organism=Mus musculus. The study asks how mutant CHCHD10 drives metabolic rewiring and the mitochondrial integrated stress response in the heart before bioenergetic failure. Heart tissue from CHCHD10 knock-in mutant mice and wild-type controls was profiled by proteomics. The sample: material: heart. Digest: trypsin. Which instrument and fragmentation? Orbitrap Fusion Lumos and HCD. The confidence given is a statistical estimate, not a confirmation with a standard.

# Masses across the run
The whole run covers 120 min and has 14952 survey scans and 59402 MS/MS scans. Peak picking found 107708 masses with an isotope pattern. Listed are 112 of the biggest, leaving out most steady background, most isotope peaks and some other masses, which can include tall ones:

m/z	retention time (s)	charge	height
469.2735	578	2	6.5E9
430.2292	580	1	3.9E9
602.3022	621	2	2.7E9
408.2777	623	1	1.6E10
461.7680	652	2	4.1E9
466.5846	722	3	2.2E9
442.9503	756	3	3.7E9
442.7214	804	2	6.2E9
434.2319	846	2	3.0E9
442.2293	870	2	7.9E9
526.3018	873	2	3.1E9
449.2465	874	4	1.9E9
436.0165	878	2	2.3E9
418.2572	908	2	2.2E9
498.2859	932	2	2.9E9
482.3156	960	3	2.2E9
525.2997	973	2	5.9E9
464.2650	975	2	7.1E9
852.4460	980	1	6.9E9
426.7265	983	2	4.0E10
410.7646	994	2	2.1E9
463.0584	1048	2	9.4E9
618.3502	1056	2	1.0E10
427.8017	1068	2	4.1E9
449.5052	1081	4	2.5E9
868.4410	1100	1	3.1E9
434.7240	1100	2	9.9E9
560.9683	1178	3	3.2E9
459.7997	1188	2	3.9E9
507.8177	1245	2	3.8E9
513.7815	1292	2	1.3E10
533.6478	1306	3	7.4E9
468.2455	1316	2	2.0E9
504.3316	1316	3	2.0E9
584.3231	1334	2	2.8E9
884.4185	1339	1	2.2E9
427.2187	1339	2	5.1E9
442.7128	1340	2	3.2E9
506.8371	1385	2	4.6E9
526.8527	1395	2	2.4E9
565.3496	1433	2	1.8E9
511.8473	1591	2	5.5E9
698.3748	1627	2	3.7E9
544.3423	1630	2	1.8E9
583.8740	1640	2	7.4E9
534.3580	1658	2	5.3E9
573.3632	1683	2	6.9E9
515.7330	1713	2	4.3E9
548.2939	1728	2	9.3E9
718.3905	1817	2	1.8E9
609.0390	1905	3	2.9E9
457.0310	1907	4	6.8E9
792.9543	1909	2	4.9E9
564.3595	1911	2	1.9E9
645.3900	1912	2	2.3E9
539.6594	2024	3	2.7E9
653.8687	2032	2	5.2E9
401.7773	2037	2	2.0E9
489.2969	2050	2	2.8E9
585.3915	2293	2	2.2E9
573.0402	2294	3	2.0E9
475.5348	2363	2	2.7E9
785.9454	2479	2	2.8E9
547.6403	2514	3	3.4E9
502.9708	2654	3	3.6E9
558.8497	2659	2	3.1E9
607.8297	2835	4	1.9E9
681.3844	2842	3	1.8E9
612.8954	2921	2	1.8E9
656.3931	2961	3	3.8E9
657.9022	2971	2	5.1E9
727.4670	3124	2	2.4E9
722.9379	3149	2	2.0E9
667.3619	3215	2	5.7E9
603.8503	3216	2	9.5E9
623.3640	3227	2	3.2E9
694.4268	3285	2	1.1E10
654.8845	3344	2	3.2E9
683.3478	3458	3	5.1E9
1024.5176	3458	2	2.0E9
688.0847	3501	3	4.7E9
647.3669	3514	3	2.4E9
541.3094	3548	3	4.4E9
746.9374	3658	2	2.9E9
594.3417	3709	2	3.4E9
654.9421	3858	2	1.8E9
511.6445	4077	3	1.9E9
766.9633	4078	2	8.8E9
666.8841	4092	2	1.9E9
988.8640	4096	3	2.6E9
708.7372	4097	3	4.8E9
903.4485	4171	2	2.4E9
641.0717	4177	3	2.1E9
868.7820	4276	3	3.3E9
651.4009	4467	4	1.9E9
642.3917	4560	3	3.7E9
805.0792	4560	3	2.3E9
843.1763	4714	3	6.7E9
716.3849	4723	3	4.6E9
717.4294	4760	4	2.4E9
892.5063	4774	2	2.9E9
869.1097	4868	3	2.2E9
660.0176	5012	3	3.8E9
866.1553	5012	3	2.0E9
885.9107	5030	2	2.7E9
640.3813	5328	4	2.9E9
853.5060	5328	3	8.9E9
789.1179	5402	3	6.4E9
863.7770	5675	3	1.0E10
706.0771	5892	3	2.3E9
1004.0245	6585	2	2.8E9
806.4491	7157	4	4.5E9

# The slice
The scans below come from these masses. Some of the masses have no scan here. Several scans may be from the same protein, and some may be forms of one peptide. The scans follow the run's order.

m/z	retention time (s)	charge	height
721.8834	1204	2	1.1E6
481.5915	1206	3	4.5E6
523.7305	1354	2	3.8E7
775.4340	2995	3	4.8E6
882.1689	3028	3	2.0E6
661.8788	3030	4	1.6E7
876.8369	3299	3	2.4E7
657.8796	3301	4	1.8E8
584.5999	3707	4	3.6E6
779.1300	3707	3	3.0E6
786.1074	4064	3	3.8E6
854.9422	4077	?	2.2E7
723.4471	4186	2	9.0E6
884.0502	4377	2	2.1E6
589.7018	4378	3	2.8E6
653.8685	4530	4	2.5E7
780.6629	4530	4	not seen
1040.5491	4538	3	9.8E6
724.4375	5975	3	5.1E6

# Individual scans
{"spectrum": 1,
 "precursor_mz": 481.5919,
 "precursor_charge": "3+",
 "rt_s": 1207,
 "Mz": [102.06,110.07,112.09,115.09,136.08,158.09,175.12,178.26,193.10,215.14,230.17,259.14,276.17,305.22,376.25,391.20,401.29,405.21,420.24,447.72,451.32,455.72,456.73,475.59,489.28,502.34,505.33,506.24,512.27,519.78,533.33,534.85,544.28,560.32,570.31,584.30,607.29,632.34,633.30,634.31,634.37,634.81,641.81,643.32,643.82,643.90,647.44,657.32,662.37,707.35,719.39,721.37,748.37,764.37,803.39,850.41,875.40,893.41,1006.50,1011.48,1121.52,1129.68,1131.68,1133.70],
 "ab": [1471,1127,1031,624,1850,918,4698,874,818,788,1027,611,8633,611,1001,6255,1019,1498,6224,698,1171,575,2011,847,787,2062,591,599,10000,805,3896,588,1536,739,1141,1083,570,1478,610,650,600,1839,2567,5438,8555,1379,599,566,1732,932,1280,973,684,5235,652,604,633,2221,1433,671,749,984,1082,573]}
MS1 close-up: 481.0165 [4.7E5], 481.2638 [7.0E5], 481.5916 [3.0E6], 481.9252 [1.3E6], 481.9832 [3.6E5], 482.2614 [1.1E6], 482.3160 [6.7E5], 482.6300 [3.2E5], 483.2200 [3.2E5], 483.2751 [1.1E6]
Matched peaks:
y8++ 512.27
y2+ 276.17
y6++ 391.20
b1+ 420.24
y6-NH3+ 764.37
y1+ 175.12
b2+ 533.33
y7-NH3+ 893.41
Imm-Y 136.08
b3+ 662.37
y4-NH3+ 544.28
y3+ 405.21
Imm-E 102.06
y8-NH3+ 1006.50
b4+ 719.39
b7++ 584.30
Imm-R-NH3 112.09
y5-NH3+ 707.35
y1-NH3+ 158.09
parent-H2O+++ 475.59
b6++ 519.78
y2-NH3+ 259.14
tag ion 305.22
a3+ 634.37
int. EGYR 506.24
a2+ 505.33
y7++ 455.72
Putative IDs:
1) (tmtpro)-DLEGYRETR, 0.99
From: N-alpha-acetyltransferase 15, NatA auxiliary subunit (Naa15, Q80UM3) (or a close relative)

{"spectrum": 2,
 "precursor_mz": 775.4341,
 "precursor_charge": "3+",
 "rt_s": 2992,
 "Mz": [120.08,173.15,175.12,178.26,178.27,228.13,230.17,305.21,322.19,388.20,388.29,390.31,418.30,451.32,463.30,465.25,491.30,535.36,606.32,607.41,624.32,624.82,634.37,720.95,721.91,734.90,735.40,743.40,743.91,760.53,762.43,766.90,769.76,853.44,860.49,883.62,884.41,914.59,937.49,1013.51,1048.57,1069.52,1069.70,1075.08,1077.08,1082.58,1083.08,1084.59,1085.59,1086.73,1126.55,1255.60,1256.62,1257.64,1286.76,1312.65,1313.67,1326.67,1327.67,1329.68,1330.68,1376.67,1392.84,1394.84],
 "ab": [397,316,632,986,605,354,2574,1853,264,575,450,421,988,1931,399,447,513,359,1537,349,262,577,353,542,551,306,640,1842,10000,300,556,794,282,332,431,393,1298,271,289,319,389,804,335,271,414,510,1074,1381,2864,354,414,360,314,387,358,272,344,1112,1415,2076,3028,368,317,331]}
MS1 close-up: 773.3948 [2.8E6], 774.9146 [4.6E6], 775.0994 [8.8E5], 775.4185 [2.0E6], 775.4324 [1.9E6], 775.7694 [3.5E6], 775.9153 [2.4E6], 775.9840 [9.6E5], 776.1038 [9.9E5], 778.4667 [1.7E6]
Matched peaks:
y1+ 451.32
tag ion 305.21
b6+ 1126.55
y2+ 883.62
b7+ 1255.60
y3++ 535.36
y3+ 1069.70
b9++ 937.49
parent-NH3+++ 769.76
Putative IDs:
1) WDYDK(tmtpro)NEWK(tmtpro)K(tmtpro), 0.55
From: Cytochrome c oxidase subunit 4 isoform 1, mitochondrial (Cox4i1, P19783), if the peptide is right

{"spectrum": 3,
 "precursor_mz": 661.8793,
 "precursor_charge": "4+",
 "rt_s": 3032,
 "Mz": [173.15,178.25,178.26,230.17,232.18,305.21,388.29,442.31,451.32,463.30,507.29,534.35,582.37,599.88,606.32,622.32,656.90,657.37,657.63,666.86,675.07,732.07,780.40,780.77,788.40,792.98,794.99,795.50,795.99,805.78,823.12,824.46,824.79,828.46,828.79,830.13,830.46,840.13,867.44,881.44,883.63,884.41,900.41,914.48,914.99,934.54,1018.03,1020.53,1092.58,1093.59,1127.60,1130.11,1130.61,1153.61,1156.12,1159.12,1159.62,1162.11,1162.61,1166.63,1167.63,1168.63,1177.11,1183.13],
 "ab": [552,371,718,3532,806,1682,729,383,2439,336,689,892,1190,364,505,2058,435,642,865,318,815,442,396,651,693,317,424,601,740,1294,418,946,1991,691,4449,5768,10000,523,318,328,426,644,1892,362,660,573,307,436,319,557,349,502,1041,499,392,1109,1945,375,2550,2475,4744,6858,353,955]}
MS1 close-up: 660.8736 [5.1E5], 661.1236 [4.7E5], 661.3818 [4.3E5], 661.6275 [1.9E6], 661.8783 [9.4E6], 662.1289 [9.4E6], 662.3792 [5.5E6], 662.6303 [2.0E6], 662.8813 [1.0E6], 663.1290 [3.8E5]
Matched peaks:
y1+ 451.32
b2+ 622.32
b4+ 900.41
tag ion 305.21
y6+++ 582.37
parent-NH3++++ 657.63
y8+++ 675.07
b7++ 788.40
b1+ 507.29
parent-H2O++++ 657.37
b9+++ 732.07
y5++ 656.90
y2+ 883.63
y2++ 442.31
y4++ 599.88
b8++ 881.44
b5++ 666.86
Putative IDs:
1) (tmtpro)-W(ox)DYDK(tmtpro)NEWK(tmtpro)K(tmtpro), 0.90
From: Cytochrome c oxidase subunit 4 isoform 1, mitochondrial (Cox4i1, P19783)

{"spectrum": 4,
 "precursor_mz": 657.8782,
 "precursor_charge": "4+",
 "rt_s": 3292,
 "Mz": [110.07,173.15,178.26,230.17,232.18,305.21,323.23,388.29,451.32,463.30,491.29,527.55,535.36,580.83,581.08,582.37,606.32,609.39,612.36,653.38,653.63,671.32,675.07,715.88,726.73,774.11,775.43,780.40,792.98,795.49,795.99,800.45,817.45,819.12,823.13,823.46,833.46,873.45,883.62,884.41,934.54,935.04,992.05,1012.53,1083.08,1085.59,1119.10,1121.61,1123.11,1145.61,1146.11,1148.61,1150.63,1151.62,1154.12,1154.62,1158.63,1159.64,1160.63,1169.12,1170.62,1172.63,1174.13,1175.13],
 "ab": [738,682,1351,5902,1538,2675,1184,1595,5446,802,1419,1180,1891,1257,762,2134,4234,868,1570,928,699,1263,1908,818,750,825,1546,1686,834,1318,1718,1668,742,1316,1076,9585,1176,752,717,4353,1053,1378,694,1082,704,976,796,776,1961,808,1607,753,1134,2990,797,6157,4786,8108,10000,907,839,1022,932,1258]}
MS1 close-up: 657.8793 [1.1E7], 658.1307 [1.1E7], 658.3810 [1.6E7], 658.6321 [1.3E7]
Relative to scan 3, this peptide measures about 16.00 Da lighter. Recurring here: that scan's y1+, y2+, y6+++ and y8+++. Shifted by that mass, divided by the ion's charge: scan 3's b1+ to 491.29, b2+ to 606.32, b4+ to 884.41, b7++ to 780.40, b8++ to 873.45.
Matched peaks:
y1+ 451.32
b4+ 884.41
b2+ 606.32
tag ion 305.21
y6+++ 582.37
y8+++ 675.07
y3++ 535.36
b7++ 780.40
b1+ 491.29
parent-H2O++++ 653.38
b6++ 715.88
a1+ 463.30
b8++ 873.45
b9+++ 726.73
y2+ 883.62
parent-NH3++++ 653.63
Putative IDs:
1) (tmtpro)-WDYDK(tmtpro)NEWK(tmtpro)K(tmtpro), 0.99
From: Cytochrome c oxidase subunit 4 isoform 1, mitochondrial (Cox4i1, P19783)

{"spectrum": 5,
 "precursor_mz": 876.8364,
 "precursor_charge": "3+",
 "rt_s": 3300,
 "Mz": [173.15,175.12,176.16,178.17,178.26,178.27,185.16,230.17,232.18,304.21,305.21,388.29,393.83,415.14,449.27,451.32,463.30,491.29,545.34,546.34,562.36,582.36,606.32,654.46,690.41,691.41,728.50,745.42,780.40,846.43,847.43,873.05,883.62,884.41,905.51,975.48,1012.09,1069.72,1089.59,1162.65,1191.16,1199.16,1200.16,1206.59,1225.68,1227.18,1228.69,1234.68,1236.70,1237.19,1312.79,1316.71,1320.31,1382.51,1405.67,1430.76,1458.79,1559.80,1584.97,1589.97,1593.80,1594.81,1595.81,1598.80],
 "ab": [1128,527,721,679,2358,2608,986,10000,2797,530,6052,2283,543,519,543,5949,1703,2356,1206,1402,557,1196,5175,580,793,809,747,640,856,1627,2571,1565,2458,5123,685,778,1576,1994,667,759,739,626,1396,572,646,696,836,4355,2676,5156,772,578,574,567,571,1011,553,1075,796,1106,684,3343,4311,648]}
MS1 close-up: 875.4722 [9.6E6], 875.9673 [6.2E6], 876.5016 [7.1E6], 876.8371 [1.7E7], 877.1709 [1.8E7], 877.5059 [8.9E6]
Same neutral mass as scan 4, at another charge and at about the same time. Shared peaks include that scan's b1+, b2+, b4+, b7++, y1+ and y2+.
Matched peaks:
tag ion 305.21
y1+ 451.32
b2+ 606.32
b4+ 884.41
y2+ 883.62
b1+ 491.29
a1+ 463.30
y8++ 1012.09
y6++ 873.05
b7+ 1559.80
b6+ 1430.76
b7++ 780.40
y5+ 1312.79
b9++ 1089.59
b5+ 1316.71
Putative IDs:
1) (tmtpro)-WDYDK(tmtpro)NEWK(tmtpro)K(tmtpro), 0.99
From: Cytochrome c oxidase subunit 4 isoform 1, mitochondrial (Cox4i1, P19783)
Likely interfering peptide: (tmtpro)-GSIQVDGEDLVTGR (2+), giving y1+ 175.12, b2+ 449.27, y5+ 545.34, b3+ 562.36, b4+ 690.41, y8+ 846.43

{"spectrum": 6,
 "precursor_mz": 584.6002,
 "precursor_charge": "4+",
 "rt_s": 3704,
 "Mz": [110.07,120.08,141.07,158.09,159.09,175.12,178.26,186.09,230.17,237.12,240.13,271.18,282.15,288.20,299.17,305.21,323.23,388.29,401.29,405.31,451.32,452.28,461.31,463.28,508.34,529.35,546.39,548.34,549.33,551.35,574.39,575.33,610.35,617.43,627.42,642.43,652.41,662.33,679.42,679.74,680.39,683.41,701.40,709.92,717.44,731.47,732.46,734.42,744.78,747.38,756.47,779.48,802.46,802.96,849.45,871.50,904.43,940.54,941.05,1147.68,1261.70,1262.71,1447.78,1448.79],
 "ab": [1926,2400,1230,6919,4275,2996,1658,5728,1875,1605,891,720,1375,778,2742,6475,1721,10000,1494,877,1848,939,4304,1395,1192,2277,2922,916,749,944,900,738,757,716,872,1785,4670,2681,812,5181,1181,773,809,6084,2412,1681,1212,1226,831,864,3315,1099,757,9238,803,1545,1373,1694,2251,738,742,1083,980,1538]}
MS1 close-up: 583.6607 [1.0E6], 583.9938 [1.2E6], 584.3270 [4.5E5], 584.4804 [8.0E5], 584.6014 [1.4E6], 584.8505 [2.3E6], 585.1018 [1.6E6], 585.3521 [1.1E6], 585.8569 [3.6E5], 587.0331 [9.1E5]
Matched peaks:
y10++ 802.96
a2+ 158.09
tag ion 305.21
y9++ 709.92
b2+ 186.09
y11+++ 679.74
y8++ 652.41
Imm-W 159.09
y6+ 756.47
y1+ 175.12
int. LK(tmtpro) 546.39
b3+ 299.17
y12+++ 717.44
y4+ 529.35
y5+ 642.43
b4+ 731.47
y7+ 871.50
y3+ 401.29
b3-NH3+ 282.15
int. K(tmtpro)WD 734.42
int. DK(tmtpro) 548.34
y9-NH3++ 701.40
int. WDK(tmtpro)D 849.45
y2+ 288.20
a3+ 271.18
int. ALK(tmtpro) 617.43
Putative IDs:
1) NALK(tmtpro)WDK(tmtpro)DNLQILR, 0.99
From: N-alpha-acetyltransferase 15, NatA auxiliary subunit (Naa15, Q80UM3)

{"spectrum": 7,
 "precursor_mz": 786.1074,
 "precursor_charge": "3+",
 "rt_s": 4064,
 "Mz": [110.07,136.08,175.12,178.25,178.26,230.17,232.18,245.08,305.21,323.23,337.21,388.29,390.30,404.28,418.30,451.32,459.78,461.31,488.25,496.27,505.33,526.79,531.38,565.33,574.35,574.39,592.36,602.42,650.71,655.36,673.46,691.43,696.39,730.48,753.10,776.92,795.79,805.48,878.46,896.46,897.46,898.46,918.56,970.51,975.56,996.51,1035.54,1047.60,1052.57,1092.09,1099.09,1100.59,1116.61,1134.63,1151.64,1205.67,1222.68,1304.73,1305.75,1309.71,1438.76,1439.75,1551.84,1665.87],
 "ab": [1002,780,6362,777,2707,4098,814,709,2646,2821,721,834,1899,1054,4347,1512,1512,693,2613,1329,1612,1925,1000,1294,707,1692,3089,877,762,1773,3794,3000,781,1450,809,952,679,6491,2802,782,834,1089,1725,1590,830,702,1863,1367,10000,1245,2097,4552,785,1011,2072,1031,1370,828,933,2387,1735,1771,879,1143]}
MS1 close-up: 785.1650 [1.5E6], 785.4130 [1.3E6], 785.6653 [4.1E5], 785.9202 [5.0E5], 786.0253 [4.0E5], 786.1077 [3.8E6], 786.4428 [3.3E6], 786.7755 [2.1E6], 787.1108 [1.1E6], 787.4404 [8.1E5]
Matched peaks: -
Putative IDs: no reliable match

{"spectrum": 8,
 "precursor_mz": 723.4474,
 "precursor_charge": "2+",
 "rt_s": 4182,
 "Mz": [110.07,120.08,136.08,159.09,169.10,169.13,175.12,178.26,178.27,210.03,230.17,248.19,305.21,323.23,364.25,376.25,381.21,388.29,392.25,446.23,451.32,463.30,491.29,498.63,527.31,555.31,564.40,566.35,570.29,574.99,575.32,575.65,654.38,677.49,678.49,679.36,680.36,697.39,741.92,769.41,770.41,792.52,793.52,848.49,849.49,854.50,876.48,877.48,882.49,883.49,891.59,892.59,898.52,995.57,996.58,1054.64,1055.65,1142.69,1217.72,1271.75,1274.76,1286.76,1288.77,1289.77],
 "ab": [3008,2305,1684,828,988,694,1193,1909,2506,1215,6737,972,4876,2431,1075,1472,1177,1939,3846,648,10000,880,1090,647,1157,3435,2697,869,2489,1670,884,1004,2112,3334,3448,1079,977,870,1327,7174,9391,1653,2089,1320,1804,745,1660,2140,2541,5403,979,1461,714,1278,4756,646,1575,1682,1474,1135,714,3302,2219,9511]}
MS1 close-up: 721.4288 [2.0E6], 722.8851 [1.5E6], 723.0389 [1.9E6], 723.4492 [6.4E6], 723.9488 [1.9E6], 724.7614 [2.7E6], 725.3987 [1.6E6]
Matched peaks:
y1+ 451.32
b4+ 769.41
tag ion 305.21
b1+ 392.25
b2+ 555.31
y3+ 677.49
y2+ 564.40
b5+ 882.49
b3+ 654.38
Imm-Y 136.08
y4+ 792.52
b6+ 995.57
a2+ 527.31
a1+ 364.25
y5+ 891.59
a5+ 854.50
y6+ 1054.64
Putative IDs:
1) (tmtpro)-SYVDLLK(tmtpro), 0.99
From: N-alpha-acetyltransferase 15, NatA auxiliary subunit (Naa15, Q80UM3)

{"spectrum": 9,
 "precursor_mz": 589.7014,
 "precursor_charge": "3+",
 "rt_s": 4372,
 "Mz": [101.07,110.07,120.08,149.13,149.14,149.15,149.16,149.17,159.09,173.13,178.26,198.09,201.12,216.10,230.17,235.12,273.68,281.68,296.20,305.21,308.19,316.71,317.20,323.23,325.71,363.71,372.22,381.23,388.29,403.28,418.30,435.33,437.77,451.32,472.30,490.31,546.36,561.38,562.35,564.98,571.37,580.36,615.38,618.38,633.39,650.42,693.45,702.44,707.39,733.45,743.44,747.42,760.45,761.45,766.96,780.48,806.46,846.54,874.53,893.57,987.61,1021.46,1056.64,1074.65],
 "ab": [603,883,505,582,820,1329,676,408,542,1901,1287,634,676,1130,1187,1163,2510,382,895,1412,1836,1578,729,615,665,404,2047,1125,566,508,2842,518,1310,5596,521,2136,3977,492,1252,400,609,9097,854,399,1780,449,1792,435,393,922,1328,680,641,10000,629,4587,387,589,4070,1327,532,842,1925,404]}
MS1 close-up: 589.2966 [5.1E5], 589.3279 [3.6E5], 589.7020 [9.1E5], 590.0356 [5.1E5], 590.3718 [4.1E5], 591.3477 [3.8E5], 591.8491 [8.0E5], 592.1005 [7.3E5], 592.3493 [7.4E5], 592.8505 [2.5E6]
Matched peaks:
b4+ 761.45
y2+ 580.36
y1+ 451.32
y4+ 780.48
b5+ 874.53
b2+ 546.36
b1+ 418.30
b7-H2O+ 1056.64
int. LS-CO 173.13
y3+ 693.45
b3+ 633.39
tag ion 305.21
b4-H2O+ 743.44
y5+ 893.57
y2-H2O+ 562.35
int. QS 216.10
a4+ 733.45
b3-H2O+ 615.38
int. LS 201.12
int. QS-H2O 198.09
Imm-Q 101.07
a5+ 846.54
b6+ 987.61
b7+ 1074.65
y2-H2O++ 281.68
Putative IDs:
1) (tmtpro)-LQSQLLSIEK(tmtpro), 0.65
2) (tmtpro)-LQSQLLSLEK(tmtpro), 0.35
From: Dynamin-2 (Dnm2, P39054) (or a close relative)

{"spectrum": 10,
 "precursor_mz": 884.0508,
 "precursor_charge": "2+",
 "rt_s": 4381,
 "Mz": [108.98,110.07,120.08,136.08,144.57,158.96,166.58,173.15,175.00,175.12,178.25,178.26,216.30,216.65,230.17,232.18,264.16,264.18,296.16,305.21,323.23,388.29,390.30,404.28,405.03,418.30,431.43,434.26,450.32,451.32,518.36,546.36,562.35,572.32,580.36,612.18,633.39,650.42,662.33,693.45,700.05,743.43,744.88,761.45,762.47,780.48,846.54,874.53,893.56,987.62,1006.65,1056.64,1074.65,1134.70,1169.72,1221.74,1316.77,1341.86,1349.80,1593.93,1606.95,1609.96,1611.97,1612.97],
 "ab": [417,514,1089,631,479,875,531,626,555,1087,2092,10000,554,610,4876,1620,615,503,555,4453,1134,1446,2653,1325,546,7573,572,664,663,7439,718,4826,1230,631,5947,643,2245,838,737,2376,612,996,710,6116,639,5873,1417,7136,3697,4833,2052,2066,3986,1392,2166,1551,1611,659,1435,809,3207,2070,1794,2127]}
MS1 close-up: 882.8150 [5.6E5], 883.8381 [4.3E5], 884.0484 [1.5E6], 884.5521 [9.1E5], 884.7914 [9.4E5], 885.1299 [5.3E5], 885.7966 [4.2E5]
Matched peaks:
b1+ 418.30
y1+ 451.32
b5+ 874.53
b4+ 761.45
y2+ 580.36
y4+ 780.48
b6+ 987.62
b2+ 546.36
tag ion 305.21
b7+ 1074.65
y5+ 893.56
a1+ 390.30
y3+ 693.45
b3+ 633.39
b8-H2O+ 1169.72
b7-H2O+ 1056.64
y6+ 1006.65
b9+ 1316.77
y8+ 1221.74
y9+ 1349.80
a5+ 846.54
y7+ 1134.70
y2-H2O+ 562.35
b4-H2O+ 743.43
a2+ 518.36
y4-H2O+ 762.47
Putative IDs:
1) (tmtpro)-LQSQLLSIEK(tmtpro), 0.65
2) (tmtpro)-LQSQLLSLEK(tmtpro), 0.35
From: Dynamin-2 (Dnm2, P39054) (or a close relative)

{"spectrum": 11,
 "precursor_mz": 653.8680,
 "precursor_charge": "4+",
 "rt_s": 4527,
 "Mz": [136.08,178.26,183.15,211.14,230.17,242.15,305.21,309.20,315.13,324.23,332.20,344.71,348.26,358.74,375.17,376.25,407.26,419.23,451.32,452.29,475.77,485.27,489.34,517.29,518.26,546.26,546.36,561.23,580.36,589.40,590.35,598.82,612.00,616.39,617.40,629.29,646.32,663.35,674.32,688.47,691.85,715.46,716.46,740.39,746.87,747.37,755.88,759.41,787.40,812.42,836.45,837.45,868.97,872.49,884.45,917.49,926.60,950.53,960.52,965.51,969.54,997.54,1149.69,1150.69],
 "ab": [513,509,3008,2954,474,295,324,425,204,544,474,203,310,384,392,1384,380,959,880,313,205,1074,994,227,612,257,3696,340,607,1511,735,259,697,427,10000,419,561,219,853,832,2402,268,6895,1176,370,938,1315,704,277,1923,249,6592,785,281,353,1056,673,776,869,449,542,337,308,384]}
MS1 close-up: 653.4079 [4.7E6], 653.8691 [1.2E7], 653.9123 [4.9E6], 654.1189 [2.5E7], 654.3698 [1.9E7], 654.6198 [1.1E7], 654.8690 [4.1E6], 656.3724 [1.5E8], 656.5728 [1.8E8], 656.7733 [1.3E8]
Matched peaks: -
Putative IDs: not identified

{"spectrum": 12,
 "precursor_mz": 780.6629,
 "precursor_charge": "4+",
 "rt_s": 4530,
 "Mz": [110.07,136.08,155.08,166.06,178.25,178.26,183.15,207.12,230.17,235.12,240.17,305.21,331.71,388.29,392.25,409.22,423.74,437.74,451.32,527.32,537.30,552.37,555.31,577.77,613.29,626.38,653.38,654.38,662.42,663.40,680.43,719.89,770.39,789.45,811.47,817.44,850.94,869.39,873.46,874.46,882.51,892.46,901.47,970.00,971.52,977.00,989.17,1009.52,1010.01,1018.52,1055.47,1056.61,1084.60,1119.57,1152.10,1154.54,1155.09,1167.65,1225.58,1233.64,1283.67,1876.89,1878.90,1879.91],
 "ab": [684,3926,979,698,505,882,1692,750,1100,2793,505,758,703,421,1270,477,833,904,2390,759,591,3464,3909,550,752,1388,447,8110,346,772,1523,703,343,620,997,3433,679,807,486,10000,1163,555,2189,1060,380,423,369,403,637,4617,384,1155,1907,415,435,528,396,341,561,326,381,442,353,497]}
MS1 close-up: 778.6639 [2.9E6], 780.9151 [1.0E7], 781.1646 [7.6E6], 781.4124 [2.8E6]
Matched peaks:
b5+ 874.46
b3+ 654.38
y14++ 1018.52
Imm-Y 136.08
b2+ 555.31
y2+ 552.37
b4+ 817.44
int. PH 235.12
y1+ 451.32
y12++ 901.47
b7+ 1084.60
y3+ 680.43
a3+ 626.38
b1+ 392.25
y5+ 882.51
a7+ 1056.61
y13++ 970.00
y4+ 811.47
int. GP 155.08
y3-NH3+ 663.40
a2+ 527.32
tag ion 305.21
int. PH-CO 207.12
y3-H2O++ 331.71
y9++ 719.89
Imm-H 110.07
y11++ 850.94
y14-NH3++ 1010.01
a4+ 789.45
b2-H2O+ 537.30
y12-H2O++ 892.46
y17++ 1152.10
b14++ 977.00
b16++ 1119.57
y14-H2O++ 1009.52
b17++ 1155.09
b6+ 971.52
y3-H2O+ 662.42
b17+++ 770.39
y7+ 1167.65
y18++ 1233.64
Putative IDs:
1) (tmtpro)-SYVYGPIPHTFDRDWVAMQTK(tmtpro), 0.99
From: Cytochrome c oxidase subunit 4 isoform 1, mitochondrial (Cox4i1, P19783)

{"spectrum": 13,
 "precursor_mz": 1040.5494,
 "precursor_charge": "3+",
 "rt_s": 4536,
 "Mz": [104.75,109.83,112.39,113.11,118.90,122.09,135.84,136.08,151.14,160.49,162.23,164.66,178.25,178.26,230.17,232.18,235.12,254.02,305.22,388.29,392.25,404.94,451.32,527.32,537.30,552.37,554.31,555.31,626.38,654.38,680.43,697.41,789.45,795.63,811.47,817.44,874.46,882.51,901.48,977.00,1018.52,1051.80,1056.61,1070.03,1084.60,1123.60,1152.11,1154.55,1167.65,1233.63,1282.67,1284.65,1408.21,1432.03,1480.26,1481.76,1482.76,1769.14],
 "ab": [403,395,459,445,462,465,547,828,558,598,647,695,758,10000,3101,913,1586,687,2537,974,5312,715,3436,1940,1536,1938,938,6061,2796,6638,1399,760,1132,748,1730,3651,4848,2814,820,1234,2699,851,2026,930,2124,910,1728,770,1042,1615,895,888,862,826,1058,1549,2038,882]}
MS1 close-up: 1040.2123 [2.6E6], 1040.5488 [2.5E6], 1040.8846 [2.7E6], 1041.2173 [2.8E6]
The same neutral mass as scan 12, in a different charge state and at about the same time. Shared peaks include that scan's y2+, y3+, y4+, y5+, y7+, y14++, y17++ and y18++.
Matched peaks:
b3+ 654.38
b2+ 555.31
b1+ 392.25
b5+ 874.46
b4+ 817.44
y1+ 451.32
y5+ 882.51
a3+ 626.38
y14++ 1018.52
tag ion 305.22
b7+ 1084.60
a7+ 1056.61
a2+ 527.32
y2+ 552.37
y4+ 811.47
y17++ 1152.11
y18++ 1233.63
int. PH 235.12
b2-H2O+ 537.30
y3+ 680.43
b14++ 977.00
a4+ 789.45
y7+ 1167.65
b15++ 1070.03
y16++ 1123.60
b19++ 1284.65
Imm-Y 136.08
Putative IDs:
1) (tmtpro)-SYVYGPIPHTFDRDWVAMQTK(tmtpro), 0.99
From: Cytochrome c oxidase subunit 4 isoform 1, mitochondrial (Cox4i1, P19783)

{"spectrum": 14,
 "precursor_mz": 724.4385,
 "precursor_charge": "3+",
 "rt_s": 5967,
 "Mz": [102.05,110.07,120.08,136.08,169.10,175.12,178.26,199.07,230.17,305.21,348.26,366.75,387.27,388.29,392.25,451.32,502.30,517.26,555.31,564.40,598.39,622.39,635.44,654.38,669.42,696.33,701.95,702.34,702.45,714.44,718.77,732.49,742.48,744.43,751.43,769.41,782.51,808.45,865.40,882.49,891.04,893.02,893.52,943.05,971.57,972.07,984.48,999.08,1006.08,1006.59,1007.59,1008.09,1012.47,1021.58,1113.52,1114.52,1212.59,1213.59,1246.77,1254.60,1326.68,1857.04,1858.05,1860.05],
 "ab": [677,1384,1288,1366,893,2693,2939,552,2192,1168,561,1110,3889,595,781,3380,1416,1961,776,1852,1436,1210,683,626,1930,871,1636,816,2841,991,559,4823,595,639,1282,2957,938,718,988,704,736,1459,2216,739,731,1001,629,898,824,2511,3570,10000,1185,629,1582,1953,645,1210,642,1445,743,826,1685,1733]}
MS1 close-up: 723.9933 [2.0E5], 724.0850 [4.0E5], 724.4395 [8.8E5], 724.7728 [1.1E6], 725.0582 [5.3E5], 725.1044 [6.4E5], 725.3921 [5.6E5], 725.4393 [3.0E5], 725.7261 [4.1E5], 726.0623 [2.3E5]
Compared with scan 8, the neutral mass is about 725.41 Da heavier. Recurring here: that scan's b1+, b2+, b3+, b4+ and b5+.
Matched peaks:
y3+ 387.27
b4+ 769.41
y1+ 175.12
b10++ isotope 893.52
y9++ 701.95
b10++ 893.02
y4+ 502.30
Imm-Y 136.08
tag ion 305.21
b7++ 714.44
b1+ 392.25
b2+ 555.31
b5+ 882.49
Imm-E 102.05
y6+ 744.43
b3+ 654.38
parent-NH3+++ 718.77
Putative IDs:
1) (tmtpro)-SYVDLLK(tmtpro)LEDVLR, 0.99
From: N-alpha-acetyltransferase 15, NatA auxiliary subunit (Naa15, Q80UM3)

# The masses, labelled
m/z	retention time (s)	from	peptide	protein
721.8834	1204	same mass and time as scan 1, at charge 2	(tmtpro)-DLEGYRETR	Naa15 (or a close relative)
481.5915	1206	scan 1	(tmtpro)-DLEGYRETR	Naa15 (or a close relative)
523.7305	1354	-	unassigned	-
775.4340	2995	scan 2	WDYDK(tmtpro)NEWK(tmtpro)K(tmtpro) (uncertain)	Cox4i1, if the peptide is right
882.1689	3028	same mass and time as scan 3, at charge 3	(tmtpro)-W(ox)DYDK(tmtpro)NEWK(tmtpro)K(tmtpro)	Cox4i1
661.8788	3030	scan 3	(tmtpro)-W(ox)DYDK(tmtpro)NEWK(tmtpro)K(tmtpro)	Cox4i1
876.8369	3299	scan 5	(tmtpro)-WDYDK(tmtpro)NEWK(tmtpro)K(tmtpro)	Cox4i1
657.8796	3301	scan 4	(tmtpro)-WDYDK(tmtpro)NEWK(tmtpro)K(tmtpro)	Cox4i1
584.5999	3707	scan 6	NALK(tmtpro)WDK(tmtpro)DNLQILR	Naa15
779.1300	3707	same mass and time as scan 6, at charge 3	NALK(tmtpro)WDK(tmtpro)DNLQILR	Naa15
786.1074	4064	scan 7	unassigned	-
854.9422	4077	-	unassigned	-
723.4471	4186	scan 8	(tmtpro)-SYVDLLK(tmtpro)	Naa15
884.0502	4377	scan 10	(tmtpro)-LQSQLLSIEK(tmtpro) (I or L uncertain)	Dnm2 (or a close relative)
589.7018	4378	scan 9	(tmtpro)-LQSQLLSIEK(tmtpro) (I or L uncertain)	Dnm2 (or a close relative)
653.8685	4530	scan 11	unassigned	-
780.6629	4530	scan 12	(tmtpro)-SYVYGPIPHTFDRDWVAMQTK(tmtpro)	Cox4i1
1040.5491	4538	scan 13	(tmtpro)-SYVYGPIPHTFDRDWVAMQTK(tmtpro)	Cox4i1
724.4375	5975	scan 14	(tmtpro)-SYVDLLK(tmtpro)LEDVLR	Naa15

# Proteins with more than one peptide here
- Scans 1, 6, 8 and 14: 4 peptides of N-alpha-acetyltransferase 15, NatA auxiliary subunit (Naa15, Q80UM3). These scans cover residues 105-118, 129-137 and 537-549 of its 865 residues. 1 of the peptides could also come from a close relative.
- Scans 3, 4, 5, 12 and 13: 2 peptides of Cytochrome c oxidase subunit 4 isoform 1, mitochondrial (Cox4i1, P19783). These scans cover residues 123-143 and 160-169 of its 169 residues. Scan 2 may belong here too.